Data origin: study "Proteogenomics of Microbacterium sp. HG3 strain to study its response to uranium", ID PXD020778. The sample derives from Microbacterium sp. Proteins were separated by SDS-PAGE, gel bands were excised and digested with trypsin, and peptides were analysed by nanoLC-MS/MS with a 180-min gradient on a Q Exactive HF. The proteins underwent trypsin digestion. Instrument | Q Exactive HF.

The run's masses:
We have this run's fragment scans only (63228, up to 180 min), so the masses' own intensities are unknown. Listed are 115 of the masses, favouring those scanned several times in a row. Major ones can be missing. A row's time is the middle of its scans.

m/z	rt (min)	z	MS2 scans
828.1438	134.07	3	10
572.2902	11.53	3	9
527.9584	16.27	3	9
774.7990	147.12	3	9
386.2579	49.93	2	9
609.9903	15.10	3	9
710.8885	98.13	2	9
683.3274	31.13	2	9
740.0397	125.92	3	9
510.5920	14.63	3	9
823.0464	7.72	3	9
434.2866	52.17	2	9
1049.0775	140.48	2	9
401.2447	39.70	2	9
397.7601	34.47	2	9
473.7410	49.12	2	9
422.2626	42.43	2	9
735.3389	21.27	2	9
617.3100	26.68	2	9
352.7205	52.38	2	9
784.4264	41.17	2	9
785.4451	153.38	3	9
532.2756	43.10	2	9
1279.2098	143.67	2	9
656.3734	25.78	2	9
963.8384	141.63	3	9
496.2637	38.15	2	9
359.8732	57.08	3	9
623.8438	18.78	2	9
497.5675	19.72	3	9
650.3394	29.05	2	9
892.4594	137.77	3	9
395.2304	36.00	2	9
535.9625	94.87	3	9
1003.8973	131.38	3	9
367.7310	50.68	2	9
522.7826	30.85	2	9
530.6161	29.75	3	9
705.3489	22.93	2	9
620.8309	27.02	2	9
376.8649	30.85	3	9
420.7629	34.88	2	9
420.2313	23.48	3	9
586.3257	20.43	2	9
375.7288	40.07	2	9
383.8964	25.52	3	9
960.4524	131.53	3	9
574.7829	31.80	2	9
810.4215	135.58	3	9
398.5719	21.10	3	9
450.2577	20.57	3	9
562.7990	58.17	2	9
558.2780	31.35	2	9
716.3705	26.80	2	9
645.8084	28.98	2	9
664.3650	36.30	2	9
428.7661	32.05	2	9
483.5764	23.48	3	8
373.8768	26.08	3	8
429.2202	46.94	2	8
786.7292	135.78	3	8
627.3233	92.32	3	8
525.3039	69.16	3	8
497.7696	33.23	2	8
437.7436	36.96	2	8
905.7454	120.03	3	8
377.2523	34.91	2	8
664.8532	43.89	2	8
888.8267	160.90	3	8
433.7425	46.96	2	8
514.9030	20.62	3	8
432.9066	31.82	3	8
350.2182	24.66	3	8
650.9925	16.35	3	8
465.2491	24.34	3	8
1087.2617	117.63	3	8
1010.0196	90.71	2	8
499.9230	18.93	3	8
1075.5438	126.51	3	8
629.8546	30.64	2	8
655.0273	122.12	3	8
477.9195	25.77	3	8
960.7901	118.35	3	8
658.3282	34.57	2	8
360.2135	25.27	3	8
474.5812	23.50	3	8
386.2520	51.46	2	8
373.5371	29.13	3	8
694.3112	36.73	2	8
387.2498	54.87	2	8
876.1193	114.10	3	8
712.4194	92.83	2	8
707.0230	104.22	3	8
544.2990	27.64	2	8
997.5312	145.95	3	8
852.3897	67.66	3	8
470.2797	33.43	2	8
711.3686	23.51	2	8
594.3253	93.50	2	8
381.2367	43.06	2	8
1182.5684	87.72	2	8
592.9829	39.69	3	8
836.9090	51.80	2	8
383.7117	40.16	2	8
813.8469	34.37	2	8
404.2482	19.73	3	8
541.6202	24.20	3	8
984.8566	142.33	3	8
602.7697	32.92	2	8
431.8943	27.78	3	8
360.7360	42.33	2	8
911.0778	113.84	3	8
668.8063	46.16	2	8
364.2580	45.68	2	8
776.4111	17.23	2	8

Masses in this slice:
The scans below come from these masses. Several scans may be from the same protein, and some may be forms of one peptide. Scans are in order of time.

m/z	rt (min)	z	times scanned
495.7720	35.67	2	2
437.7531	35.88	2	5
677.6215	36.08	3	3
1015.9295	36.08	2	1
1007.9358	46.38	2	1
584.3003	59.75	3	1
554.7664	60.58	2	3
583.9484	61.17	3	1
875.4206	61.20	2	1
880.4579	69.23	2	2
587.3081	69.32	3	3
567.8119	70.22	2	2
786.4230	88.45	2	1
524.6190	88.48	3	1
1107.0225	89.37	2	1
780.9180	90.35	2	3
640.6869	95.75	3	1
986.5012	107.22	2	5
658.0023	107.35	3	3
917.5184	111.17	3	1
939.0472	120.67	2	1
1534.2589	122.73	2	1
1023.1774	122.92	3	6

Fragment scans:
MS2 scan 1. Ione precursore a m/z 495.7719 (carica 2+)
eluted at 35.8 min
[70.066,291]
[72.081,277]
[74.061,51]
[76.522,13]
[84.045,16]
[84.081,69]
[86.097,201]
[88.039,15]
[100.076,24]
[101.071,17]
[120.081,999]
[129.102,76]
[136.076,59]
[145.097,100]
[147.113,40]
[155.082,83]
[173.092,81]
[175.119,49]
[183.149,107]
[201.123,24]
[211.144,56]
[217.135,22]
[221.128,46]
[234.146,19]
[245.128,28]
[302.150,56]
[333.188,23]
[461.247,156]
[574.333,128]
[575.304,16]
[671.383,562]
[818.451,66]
Best candidate: ATFPLQASR (99%)
Source protein: CDP-glycerol glycerophosphotransferase family protein (NMQ05_11565, A0ACD4B2H8, Microbacterium maritypicum)
Peak labels:
120.081  imm F
671.383  y6
70.066  imm P
86.097  imm L/I
461.247  y4
574.333  y5
183.149  int(PL-CO)
145.097  a2
155.082  b2-H2O
173.092  b2
818.451  y7
302.150  b3-H2O
211.144  int(PL)
74.061  imm T
175.119  y1
245.128  int(FP)
333.188  y3
217.135  int(FP-CO)
101.071  imm Q
84.045  imm Q-NH3

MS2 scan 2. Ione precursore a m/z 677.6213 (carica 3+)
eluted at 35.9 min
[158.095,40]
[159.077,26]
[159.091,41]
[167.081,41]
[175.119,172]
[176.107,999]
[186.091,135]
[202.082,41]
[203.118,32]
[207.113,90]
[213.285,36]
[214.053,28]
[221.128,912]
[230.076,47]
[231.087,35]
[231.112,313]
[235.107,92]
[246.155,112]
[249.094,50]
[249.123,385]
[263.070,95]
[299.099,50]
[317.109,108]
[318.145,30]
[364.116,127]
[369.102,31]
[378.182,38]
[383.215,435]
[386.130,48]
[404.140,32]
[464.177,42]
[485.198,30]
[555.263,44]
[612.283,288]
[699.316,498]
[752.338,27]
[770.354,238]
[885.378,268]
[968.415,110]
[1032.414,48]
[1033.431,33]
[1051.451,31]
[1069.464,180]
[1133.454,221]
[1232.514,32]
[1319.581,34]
Best candidate: FTFSNDSVTM(ox)DASGGDHAR (99%)
Peak labels:
221.128  a2
699.316  y7
383.215  y3
249.123  b2
231.112  b2-H2O
612.283  y6
885.378  y9
770.354  y8
1133.454  y11
1069.464  y11-CH4SO
175.119  y1
364.116  int(TM(ox)D)
246.155  y2
968.415  y10-CH4SO
317.109  int(SND)
263.070  int(M(ox)D)
235.107  int(FS)
207.113  int(FS-CO)
299.099  int(SND-H2O)
1032.414  y10
230.076  int(ND)
555.263  y5
464.177  int(FSND)
202.082  int(SN)
378.182  b3-H2O
404.140  int(SNDS)
752.338  y8-H2O
159.077  int(AS)

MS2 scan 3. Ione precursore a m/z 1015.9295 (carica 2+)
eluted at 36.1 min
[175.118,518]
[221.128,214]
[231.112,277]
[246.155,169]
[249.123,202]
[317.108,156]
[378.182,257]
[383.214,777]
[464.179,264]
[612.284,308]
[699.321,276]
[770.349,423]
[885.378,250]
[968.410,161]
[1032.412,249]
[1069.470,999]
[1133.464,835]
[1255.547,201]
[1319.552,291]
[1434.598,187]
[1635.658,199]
Same neutral mass as scan 2, in a different charge state and at about the same time. The peaks in common include that scan's y2, y3, y6, y7, y8, y9, y10 and y11.
Best candidate: FTFSNDSVTM(ox)DASGGDHAR (99%)
Peak labels:
1133.464  y11
383.214  y3
175.118  y1
770.349  y8
612.284  y6
1319.552  y13
231.112  b2-H2O
699.321  y7
464.179  int(FSND)
378.182  b3-H2O
885.378  y9
1032.412  y10
221.128  a2
249.123  b2
1635.658  y16
1434.598  y14
246.155  y2
968.410  y10-CH4SO
317.108  int(SND)

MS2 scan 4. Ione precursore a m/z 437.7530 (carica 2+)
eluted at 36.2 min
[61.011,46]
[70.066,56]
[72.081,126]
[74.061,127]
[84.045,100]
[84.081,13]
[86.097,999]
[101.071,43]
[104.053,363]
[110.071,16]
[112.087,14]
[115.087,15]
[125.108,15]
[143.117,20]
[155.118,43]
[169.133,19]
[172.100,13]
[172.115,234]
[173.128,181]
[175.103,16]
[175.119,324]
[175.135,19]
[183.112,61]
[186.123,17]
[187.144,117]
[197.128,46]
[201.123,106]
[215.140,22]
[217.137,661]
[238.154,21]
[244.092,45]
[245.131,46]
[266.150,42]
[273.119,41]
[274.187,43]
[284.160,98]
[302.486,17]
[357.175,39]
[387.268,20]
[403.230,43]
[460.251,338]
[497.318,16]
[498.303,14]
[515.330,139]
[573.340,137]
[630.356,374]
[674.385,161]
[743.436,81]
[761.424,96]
Best candidate: LSTLGLDR (99%)
Peak labels:
86.097  imm L/I
460.251  y4
175.119  y1
173.128  a2
674.385  y6
573.340  y5
74.061  imm T
187.144  int(TL-CO)
201.123  b2
284.160  b3-H2O
761.424  y7
183.112  b2-H2O
197.128  int(TL-H2O)
403.230  y3
273.119  y2-NH3
215.140  int(TL)
112.087  imm R-NH3

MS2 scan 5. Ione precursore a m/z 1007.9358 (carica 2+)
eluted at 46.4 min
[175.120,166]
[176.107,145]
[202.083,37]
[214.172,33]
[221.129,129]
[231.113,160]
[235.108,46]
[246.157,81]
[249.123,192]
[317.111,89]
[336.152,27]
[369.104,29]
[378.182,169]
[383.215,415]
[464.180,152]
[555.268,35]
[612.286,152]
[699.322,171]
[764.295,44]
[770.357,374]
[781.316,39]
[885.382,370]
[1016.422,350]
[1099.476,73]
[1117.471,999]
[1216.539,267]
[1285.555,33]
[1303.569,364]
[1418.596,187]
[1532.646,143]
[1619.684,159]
Against scan 2, this peptide measures about 15.99 Da lighter. Shared peaks include that scan's y1, y2, y3, y5, y6, y7, y8 and y9. Shifted by that mass: that scan's y10 to 1016.422, y11 to 1117.471.
Best candidate: FTFSNDSVTMDASGGDHAR (99%)
Peak labels:
1117.471  y11
383.215  y3
770.357  y8
885.382  y9
1303.569  y13
1016.422  y10
1216.539  y12
249.123  b2
1418.596  y14
699.322  y7
378.182  b3-H2O
175.120  y1
231.113  b2-H2O
1619.684  y16
612.286  y6
464.180  int(FSND)
1532.646  y15
221.129  a2
317.111  int(SND)
246.157  y2
235.108  int(FS)
781.316  b7-H2O
202.083  int(SN)
555.268  y5
1285.555  y13-H2O

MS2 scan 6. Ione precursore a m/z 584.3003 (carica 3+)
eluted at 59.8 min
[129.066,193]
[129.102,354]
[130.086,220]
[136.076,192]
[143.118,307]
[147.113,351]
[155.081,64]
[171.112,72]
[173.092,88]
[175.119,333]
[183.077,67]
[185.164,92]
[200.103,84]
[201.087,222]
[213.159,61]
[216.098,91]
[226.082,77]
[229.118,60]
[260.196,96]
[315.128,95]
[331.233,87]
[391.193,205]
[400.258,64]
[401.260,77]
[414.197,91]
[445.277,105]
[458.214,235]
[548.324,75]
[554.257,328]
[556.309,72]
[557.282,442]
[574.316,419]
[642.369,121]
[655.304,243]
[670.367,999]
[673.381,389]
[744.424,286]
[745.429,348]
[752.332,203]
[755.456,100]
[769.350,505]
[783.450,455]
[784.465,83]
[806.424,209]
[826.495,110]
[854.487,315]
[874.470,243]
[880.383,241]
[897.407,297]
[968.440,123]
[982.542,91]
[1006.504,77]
Best candidate: RWDVLLAQNTYSER (99%)
Source protein: CDP-glycerol glycerophosphotransferase family protein (NMQ05_11565, A0ACD4B2H8, Microbacterium maritypicum)
Peak labels:
670.367  b5
769.350  y6
783.450  b6
557.282  b4
175.119  y1
554.257  y4
854.487  b7
897.407  y7
655.304  y5
880.383  y7-NH3
458.214  b3
391.193  y3
136.076  imm Y
968.440  y8
642.369  a5
826.495  a7
755.456  a6
185.164  int(VL-CO)
216.098  int(NT)
982.542  b8
200.103  int(AQ)
213.159  int(VL)
Likely interfering peptide: KSALFNSGAEAVENAIK (3+), giving y1 147.113, y2 260.196, y3 331.233, y4 445.277, y5 574.316, y7 744.424

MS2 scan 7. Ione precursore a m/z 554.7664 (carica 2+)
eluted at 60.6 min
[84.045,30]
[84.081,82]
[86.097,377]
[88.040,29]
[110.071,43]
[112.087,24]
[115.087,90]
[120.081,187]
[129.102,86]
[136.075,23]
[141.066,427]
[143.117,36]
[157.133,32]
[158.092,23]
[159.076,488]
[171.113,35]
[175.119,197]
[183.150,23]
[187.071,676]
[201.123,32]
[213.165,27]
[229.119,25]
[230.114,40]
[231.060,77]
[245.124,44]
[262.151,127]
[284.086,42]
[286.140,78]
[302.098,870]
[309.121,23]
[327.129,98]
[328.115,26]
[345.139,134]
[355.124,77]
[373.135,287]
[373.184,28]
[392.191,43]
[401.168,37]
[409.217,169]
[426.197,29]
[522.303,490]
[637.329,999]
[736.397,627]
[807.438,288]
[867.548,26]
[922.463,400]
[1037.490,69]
Best candidate: ADDAVDLFSR (99%)
Peak labels:
637.329  y5
302.098  b3
187.071  b2
736.397  y6
522.303  y4
159.076  a2
922.463  y8
86.097  imm L/I
807.438  y7
373.135  b4
175.119  y1
120.081  imm F
409.217  y3
345.139  a4
262.151  y2
286.140  int(DAV)
231.060  int(DD)
355.124  b4-H2O
1037.490  y9
245.124  y2-NH3
392.191  y3-NH3
284.086  b3-H2O
401.168  int(DDAV)
143.117  int(AV-CO)
171.113  int(AV)
201.123  int(DL-CO)
88.040  imm D
229.119  int(DL)
112.087  imm R-NH3
158.092  y1-NH3

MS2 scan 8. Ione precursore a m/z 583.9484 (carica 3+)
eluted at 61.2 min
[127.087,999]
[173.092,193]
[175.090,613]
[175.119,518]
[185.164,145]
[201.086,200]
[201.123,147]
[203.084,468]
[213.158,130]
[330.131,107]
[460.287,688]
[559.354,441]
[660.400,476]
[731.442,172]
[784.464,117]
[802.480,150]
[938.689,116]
Best candidate: AMAEESEEAAATVTALR (90%)
Source protein: Asparagine synthase (MLI01_29660, A0A4Y4B8D4, Microbacterium maritypicum)
Peak labels:
460.287  y4
175.090  a2
175.119  y1
660.400  y6
203.084  b2
559.354  y5
201.086  int(AE)
173.092  int(AT)
731.442  y7
802.480  y8
201.123  int(TV)
784.464  y8-H2O
330.131  int(AEE)

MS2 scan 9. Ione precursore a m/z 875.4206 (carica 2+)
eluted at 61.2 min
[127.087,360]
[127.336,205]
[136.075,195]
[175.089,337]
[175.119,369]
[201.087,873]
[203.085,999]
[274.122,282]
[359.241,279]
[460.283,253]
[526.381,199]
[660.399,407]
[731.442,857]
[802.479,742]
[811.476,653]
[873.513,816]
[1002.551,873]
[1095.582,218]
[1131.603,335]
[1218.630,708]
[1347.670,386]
Same neutral mass as scan 8, at another charge and at about the same time. Recurring here: that scan's b2, y1, y4, y6, y7 and y8.
Best candidate: AMAEESEEAAATVTALR (99%)
Source protein: Asparagine synthase (MLI01_29660, A0A4Y4B8D4, Microbacterium maritypicum)
Peak labels:
203.085  b2
201.087  int(AE)
1002.551  y10
731.442  y7
873.513  y9
802.479  y8
1218.630  y12
660.399  y6
1347.670  y13
175.119  y1
175.089  a2
1131.603  y11
274.122  b3
359.241  y3
460.283  y4

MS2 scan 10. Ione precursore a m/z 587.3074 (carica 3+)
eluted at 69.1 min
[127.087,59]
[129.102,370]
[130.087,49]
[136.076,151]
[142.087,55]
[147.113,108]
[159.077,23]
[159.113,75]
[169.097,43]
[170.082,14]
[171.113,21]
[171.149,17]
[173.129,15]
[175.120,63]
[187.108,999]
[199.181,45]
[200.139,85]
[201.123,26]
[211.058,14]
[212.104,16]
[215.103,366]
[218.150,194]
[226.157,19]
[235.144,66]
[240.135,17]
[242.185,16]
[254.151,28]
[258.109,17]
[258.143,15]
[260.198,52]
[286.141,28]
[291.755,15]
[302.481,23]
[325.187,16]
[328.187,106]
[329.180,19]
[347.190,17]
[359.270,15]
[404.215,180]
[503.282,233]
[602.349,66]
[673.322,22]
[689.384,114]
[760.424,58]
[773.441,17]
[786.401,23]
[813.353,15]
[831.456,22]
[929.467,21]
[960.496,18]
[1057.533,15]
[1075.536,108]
Best candidate: DVLGTAKDEAASVVGEAK (99%)
Peak labels:
187.108  a2
129.102  y1-H2O
215.103  b2
503.282  y5
218.150  y2
404.215  y4
689.384  y7
147.113  y1
1075.536  y11
328.187  b3
200.139  y2-H2O
602.349  y6
760.424  y8
130.087  y1-NH3
286.141  int(VGE)
201.123  y2-NH3
159.077  int(GT)
831.456  y9
171.113  int(LG)
929.467  b9
329.180  y3-H2O
960.496  y10
258.109  int(GEA)
347.190  y3
240.135  int(ASV-H2O)
258.143  int(ASV)
1057.533  y11-H2O

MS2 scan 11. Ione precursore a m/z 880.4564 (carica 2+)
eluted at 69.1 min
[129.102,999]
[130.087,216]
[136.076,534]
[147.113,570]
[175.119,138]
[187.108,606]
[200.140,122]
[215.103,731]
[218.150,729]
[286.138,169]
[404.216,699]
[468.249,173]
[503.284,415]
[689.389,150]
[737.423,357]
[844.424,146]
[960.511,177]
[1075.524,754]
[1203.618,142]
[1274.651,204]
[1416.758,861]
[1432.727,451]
Same neutral mass as scan 10, in a different charge state and at about the same time. Recurring here: that scan's b2, y1, y2, y4, y5, y7, y10 and y11.
Best candidate: DVLGTAKDEAASVVGEAK (99%)
Peak labels:
129.102  y1-H2O
1075.524  y11
215.103  b2
218.150  y2
404.216  y4
187.108  a2
147.113  y1
1432.727  y15
503.284  y5
130.087  y1-NH3
1274.651  y13
960.511  y10
468.249  b5-H2O
286.138  int(VGE)
689.389  y7
1203.618  y12
200.140  y2-H2O

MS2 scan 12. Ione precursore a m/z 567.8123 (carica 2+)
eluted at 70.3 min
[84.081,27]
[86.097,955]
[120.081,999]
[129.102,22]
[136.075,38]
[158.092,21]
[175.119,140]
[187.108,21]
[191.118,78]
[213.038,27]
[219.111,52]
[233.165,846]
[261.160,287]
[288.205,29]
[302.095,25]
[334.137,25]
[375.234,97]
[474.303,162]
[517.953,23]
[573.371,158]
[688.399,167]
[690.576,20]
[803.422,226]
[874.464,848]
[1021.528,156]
Best candidate: LFADDVVSLR (99%)
Peak labels:
120.081  imm F
86.097  imm L/I
874.464  y8
233.165  a2
261.160  b2
803.422  y7
688.399  y6
474.303  y4
573.371  y5
1021.528  y9
175.119  y1
375.234  y3
191.118  int(FA-CO)
219.111  int(FA)
288.205  y2
334.137  int(FAD)
187.108  int(VS)
158.092  y1-NH3

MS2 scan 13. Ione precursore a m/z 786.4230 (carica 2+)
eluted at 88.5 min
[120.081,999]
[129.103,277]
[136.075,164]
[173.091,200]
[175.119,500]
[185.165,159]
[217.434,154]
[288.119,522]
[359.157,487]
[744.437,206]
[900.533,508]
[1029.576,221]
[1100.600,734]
Best candidate: TADAIAEGVAIATAAAR (99%)
Source protein: Asparagine synthase (MLI01_29660, A0A4Y4B8D4, Microbacterium maritypicum)
Peak labels:
1100.600  y12
288.119  b3
900.533  y10
175.119  y1
359.157  b4
1029.576  y11
744.437  y8
173.091  b2

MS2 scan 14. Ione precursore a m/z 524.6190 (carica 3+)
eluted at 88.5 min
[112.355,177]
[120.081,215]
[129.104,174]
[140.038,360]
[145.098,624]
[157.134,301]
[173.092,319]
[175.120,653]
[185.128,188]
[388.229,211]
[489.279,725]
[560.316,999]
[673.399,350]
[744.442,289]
The same neutral mass as scan 13, in a different charge state and at about the same time. Shared peaks include scan 13's b2, y1 and y8.
Best candidate: TADAIAEGVAIATAAAR (90%)
Source protein: Asparagine synthase (MLI01_29660, A0A4Y4B8D4, Microbacterium maritypicum)
Peak labels:
560.316  y6
489.279  y5
175.120  y1
145.098  a2
673.399  y7
173.092  b2
157.134  int(AI-CO)
744.442  y8
388.229  y4
185.128  int(AI)

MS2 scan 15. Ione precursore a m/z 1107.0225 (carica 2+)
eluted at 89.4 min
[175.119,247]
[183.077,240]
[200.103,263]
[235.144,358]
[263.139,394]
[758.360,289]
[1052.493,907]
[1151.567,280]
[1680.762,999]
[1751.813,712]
Best candidate: YVAQAGGTENAVFFESFYGR (90%)
Source protein: CDP-glycerol glycerophosphotransferase family protein (NMQ05_11565, A0ACD4B2H8, Microbacterium maritypicum)
Peak labels:
1680.762  y15
1052.493  y8
1751.813  y16
263.139  b2
235.144  a2
758.360  y6
1151.567  y9
200.103  int(AQ)
175.119  y1

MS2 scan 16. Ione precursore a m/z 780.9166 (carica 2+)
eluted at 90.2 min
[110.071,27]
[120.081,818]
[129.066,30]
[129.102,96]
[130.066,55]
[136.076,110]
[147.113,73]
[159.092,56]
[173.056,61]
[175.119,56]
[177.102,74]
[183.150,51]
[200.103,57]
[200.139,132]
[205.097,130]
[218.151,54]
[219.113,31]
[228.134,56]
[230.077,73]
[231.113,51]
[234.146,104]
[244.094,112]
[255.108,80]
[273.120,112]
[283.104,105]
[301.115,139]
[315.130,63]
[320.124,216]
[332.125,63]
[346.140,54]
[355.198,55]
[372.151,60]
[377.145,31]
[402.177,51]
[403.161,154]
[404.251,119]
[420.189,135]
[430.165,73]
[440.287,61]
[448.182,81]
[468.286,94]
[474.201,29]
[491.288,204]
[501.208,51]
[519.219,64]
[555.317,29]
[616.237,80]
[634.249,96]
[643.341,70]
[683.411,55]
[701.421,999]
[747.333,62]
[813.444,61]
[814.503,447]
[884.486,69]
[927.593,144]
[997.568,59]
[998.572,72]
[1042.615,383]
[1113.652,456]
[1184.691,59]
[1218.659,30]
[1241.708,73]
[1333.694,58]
Best candidate: FGDGAADILPLSGLSK (99%)
Source protein: NH(3)-dependent NAD(+) synthetase (nadE, A0AAJ6APX8, Microbacterium maritypicum)
Peak labels:
701.421  y7
120.081  imm F
1113.652  y11
814.503  y8
1042.615  y10
320.124  b3
491.288  y5
927.593  y9
301.115  int(GDGA)
420.189  a5
205.097  b2
404.251  y4
244.094  int(DGA)
234.146  y2
634.249  b7
129.102  y1-H2O
448.182  b5
616.237  b7-H2O
177.102  a2
230.077  int(GDG)
147.113  y1
1241.708  y13
519.219  b6
315.130  int(DGAA)
747.333  b8
173.056  int(GD)
1184.691  y12
200.103  int(GAA)
355.198  int(PLSG)
683.411  y7-H2O
501.208  b6-H2O
377.145  b4
129.066  int(GA)
555.317  int(PLSGLS)
Likely interfering peptide: NLDGYLAGIPEELR (2+), giving y1 175.119, b2 228.134, y5 643.341, y7 813.444, y8 884.486, y9 997.568

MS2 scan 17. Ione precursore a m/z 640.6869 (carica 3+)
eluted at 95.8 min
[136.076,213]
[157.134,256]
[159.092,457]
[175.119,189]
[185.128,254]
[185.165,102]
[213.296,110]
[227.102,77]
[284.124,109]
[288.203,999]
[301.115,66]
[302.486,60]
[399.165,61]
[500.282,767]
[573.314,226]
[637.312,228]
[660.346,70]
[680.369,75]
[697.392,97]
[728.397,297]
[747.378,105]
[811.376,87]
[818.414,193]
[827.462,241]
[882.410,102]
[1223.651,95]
Best candidate: ALLEGNVPEGLVIDPDLR (90%)
Peak labels:
288.203  y2
500.282  y4
728.397  y6
157.134  a2
185.128  b2
827.462  y7
175.119  y1
284.124  int(PEG)
697.392  b7
1223.651  y11
227.102  int(PE)
680.369  b7-NH3
301.115  int(EGN)

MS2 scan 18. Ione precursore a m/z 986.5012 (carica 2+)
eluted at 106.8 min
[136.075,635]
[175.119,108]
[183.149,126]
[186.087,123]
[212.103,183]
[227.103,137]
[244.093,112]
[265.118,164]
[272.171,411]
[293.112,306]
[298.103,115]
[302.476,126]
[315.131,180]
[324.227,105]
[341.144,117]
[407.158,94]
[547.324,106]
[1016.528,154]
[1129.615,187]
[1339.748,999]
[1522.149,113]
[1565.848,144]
Best candidate: YENPEPLLAEIAGLDEAK (90%)
Peak labels:
1339.748  y13
136.075  imm Y
293.112  b2
1129.615  y11
212.103  int(NP)
265.118  a2
1016.528  y10
1565.848  y15
227.103  int(PE)
341.144  int(ENP)
244.093  int(EN)
324.227  int(PLL)
407.158  b3

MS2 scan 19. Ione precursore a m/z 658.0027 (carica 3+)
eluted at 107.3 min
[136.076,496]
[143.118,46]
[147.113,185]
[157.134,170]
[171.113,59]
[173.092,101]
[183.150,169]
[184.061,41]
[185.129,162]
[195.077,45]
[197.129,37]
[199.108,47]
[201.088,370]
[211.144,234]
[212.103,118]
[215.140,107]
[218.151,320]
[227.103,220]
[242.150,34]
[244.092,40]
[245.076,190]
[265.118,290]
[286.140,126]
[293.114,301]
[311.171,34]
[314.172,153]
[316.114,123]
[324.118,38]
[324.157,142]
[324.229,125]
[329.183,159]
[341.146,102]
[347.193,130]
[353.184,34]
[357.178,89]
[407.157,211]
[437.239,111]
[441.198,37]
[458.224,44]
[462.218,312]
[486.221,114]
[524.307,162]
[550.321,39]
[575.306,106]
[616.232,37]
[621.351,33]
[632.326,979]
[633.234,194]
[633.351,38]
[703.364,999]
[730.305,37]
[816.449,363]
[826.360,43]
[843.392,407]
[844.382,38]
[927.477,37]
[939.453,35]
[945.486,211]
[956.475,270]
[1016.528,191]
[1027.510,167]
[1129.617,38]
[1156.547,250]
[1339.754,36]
The same neutral mass as scan 18, in a different charge state. Shared peaks include scan 18's b2, b3, y10, y11 and y13.
Best candidate: YENPEPLLAEIAGLDEAK (99%)
Peak labels:
703.364  y7
632.326  y6
136.076  imm Y
843.392  b7
201.088  int(AE)
816.449  y8
218.151  y2
462.218  y4
293.114  b2
265.118  a2
956.475  b8
1156.547  b10
211.144  int(PL)
227.103  int(PE)
945.486  y9
407.157  b3
1016.528  y10
245.076  int(DE)
147.113  y1
157.134  int(LA-CO)
183.150  int(PL-CO)
1027.510  b9
185.129  int(LA)
524.307  int(PLLAE)
329.183  y3-H2O
314.172  int(LAE)
324.157  int(PEP)
347.193  y3
286.140  int(GLD)
324.229  int(PLL)
316.114  int(DEA)
212.103  int(NP)
437.239  int(PEPL)
575.306  y5
341.146  int(ENP)
173.092  int(AE-CO)
357.178  int(AGLD)
171.113  int(GL)
199.108  int(PE-CO)
143.118  int(GL-CO)
826.360  b7-NH3
244.092  int(EN)
550.321  int(PEPLL)
1129.617  y11
927.477  y9-H2O
730.305  b6
616.232  b5-NH3
1339.754  y13
939.453  b8-NH3
242.150  int(IAG)

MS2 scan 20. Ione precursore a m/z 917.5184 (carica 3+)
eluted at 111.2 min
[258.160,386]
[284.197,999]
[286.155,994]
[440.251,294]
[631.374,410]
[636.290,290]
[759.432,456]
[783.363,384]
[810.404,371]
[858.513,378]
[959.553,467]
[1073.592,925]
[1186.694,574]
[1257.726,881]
Best candidate: LAVLSSPPVTTADQIALNTVQLETIR (90%)
Source protein: Homoserine O-acetyltransferase (metXA, A0AAD3X5Y3, Microbacterium maritypicum)
Peak labels:
284.197  b3
1073.592  y9
1257.726  y11
1186.694  y10
959.553  y8
759.432  y6
631.374  y5
858.513  y7

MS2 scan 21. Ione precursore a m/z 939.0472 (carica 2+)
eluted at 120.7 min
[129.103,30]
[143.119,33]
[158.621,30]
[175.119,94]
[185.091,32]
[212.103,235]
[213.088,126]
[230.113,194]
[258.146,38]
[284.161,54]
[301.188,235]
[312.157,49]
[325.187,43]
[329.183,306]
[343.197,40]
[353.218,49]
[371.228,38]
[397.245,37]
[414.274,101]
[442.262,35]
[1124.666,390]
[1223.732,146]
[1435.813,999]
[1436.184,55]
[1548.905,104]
Best candidate: ASAVLPDVPVLEALEVVR (45%) / ASAVLPDVPVLDALEIVR (45%)
Peak labels (first sequence):
1435.813  y13
1124.666  y10
329.183  b4
212.103  b3-H2O
301.188  a4
230.113  b3
1223.732  y11
213.088  int(PD)
1548.905  y14
175.119  y1
312.157  int(PDV)
371.228  int(SAVL)
258.146  int(SAV)
442.262  b5
185.091  int(PD-CO)

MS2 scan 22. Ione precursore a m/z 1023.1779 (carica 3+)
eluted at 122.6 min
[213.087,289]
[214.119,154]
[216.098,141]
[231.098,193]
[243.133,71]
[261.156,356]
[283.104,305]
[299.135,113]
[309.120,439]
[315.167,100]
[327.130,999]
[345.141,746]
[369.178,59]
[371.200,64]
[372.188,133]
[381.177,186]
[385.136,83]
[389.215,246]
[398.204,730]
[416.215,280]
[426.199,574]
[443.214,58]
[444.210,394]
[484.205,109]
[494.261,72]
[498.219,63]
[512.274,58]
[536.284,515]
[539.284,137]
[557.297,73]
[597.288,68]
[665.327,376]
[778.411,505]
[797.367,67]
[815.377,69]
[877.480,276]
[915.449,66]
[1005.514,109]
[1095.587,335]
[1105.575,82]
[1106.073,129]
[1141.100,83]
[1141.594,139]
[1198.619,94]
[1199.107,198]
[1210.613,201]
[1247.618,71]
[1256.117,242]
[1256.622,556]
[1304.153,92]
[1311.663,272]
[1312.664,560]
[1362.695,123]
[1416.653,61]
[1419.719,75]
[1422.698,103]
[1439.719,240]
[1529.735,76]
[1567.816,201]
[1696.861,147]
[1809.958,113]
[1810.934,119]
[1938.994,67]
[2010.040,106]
Best candidate: ETNVLDDATVAELEKQTDAFVLEFQGGK (99%)
Peak labels:
327.130  b3-H2O
345.141  b3
426.199  b4-H2O
1312.664  y24(2+)
1256.622  y23(2+) isotope
536.284  y5
778.411  y7
444.210  b4
665.327  y6
261.156  y3
1095.587  y10
213.087  b2-H2O
416.215  a4
877.480  y8
1311.663  y12
389.215  y4
1256.117  y23(2+)
1439.719  y13
1210.613  y11
1567.816  y14
231.098  b2
214.119  int(NV)
1696.861  y15
216.098  int(TN)
1141.594  y21(2+) isotope
539.284  b5-H2O
372.188  y4-NH3
1106.073  y20(2+) isotope
1809.958  y16
1005.514  y18(2+)
2010.040  y18
1422.698  y13-NH3
315.167  int(TNV)
1304.153  y24-NH3(2+)
1141.100  y21(2+)
1105.575  y20(2+)
557.297  b5
243.133  int(EL)
1938.994  y17
443.214  int(VLDD)

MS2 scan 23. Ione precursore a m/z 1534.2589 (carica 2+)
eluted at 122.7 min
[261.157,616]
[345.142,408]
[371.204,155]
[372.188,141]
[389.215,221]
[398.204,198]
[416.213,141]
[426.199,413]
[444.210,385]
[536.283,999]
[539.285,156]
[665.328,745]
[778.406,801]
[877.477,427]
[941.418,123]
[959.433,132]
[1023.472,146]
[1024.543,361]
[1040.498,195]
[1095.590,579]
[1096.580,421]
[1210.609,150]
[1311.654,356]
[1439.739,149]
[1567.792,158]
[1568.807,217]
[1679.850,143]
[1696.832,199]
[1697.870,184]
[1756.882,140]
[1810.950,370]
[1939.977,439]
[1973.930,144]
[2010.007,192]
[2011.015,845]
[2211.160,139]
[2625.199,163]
Same neutral mass as scan 22, at another charge and at about the same time. Shared peaks include that scan's y8, y10, y11, y12, y13, y14, y15 and y18.
Best candidate: ETNVLDDATVAELEKQTDAFVLEFQGGK (99%)
Peak labels:
536.283  y5
778.406  y7
665.328  y6
261.157  y3
1095.590  y10
877.477  y8
1096.580  y20-H2O(2+)
426.199  b4-H2O
345.142  b3
444.210  b4
1024.543  y9
1311.654  y12
389.215  y4
1568.807  y14 isotope
1696.832  y15
1040.498  b10-H2O
2010.007  y18
1567.792  y14
539.285  b5-H2O
371.204  y4-H2O
1210.609  y11
1439.739  y13
1679.850  y15-NH3
372.188  y4-NH3
416.213  a4
1756.882  b16
959.433  b9
941.418  b9-H2O

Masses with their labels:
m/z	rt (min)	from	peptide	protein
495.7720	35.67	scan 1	ATFPLQASR	CDP-glycerol glycerophosphotransferase family protein (A0ACD4B2H8)
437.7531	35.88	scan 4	LSTLGLDR	-
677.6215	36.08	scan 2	FTFSNDSVTM(ox)DASGGDHAR	-
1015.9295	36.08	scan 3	FTFSNDSVTM(ox)DASGGDHAR	-
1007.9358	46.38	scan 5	FTFSNDSVTMDASGGDHAR	-
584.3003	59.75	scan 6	RWDVLLAQNTYSER	CDP-glycerol glycerophosphotransferase family protein (A0ACD4B2H8)
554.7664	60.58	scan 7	ADDAVDLFSR	-
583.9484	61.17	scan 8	AMAEESEEAAATVTALR	Asparagine synthase (A0A4Y4B8D4)
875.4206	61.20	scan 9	AMAEESEEAAATVTALR	Asparagine synthase (A0A4Y4B8D4)
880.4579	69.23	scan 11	DVLGTAKDEAASVVGEAK	-
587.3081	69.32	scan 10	DVLGTAKDEAASVVGEAK	-
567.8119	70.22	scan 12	LFADDVVSLR	-
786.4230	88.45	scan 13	TADAIAEGVAIATAAAR	Asparagine synthase (A0A4Y4B8D4)
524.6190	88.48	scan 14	TADAIAEGVAIATAAAR	Asparagine synthase (A0A4Y4B8D4)
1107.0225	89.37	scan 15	YVAQAGGTENAVFFESFYGR	CDP-glycerol glycerophosphotransferase family protein (A0ACD4B2H8)
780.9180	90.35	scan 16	FGDGAADILPLSGLSK	nadE
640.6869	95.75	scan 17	ALLEGNVPEGLVIDPDLR	-
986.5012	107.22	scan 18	YENPEPLLAEIAGLDEAK	-
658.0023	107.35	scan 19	YENPEPLLAEIAGLDEAK	-
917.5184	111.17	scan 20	LAVLSSPPVTTADQIALNTVQLETIR	metXA
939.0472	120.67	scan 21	ASAVLPDVPVLEALEVVR (only a guess)	-
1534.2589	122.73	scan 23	ETNVLDDATVAELEKQTDAFVLEFQGGK	-
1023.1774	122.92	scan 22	ETNVLDDATVAELEKQTDAFVLEFQGGK	-

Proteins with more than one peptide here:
- Scans 1, 6 and 15: 3 peptides of CDP-glycerol glycerophosphotransferase family protein (NMQ05_11565, A0ACD4B2H8, Microbacterium maritypicum). These scans cover residues 47-55, 122-141 and 249-262 of its 478 residues.
- Scans 8, 9, 13 and 14: 2 peptides of Asparagine synthase (MLI01_29660, A0A4Y4B8D4, Microbacterium maritypicum). These scans cover residues 6-22 and 55-71 of its 196 residues.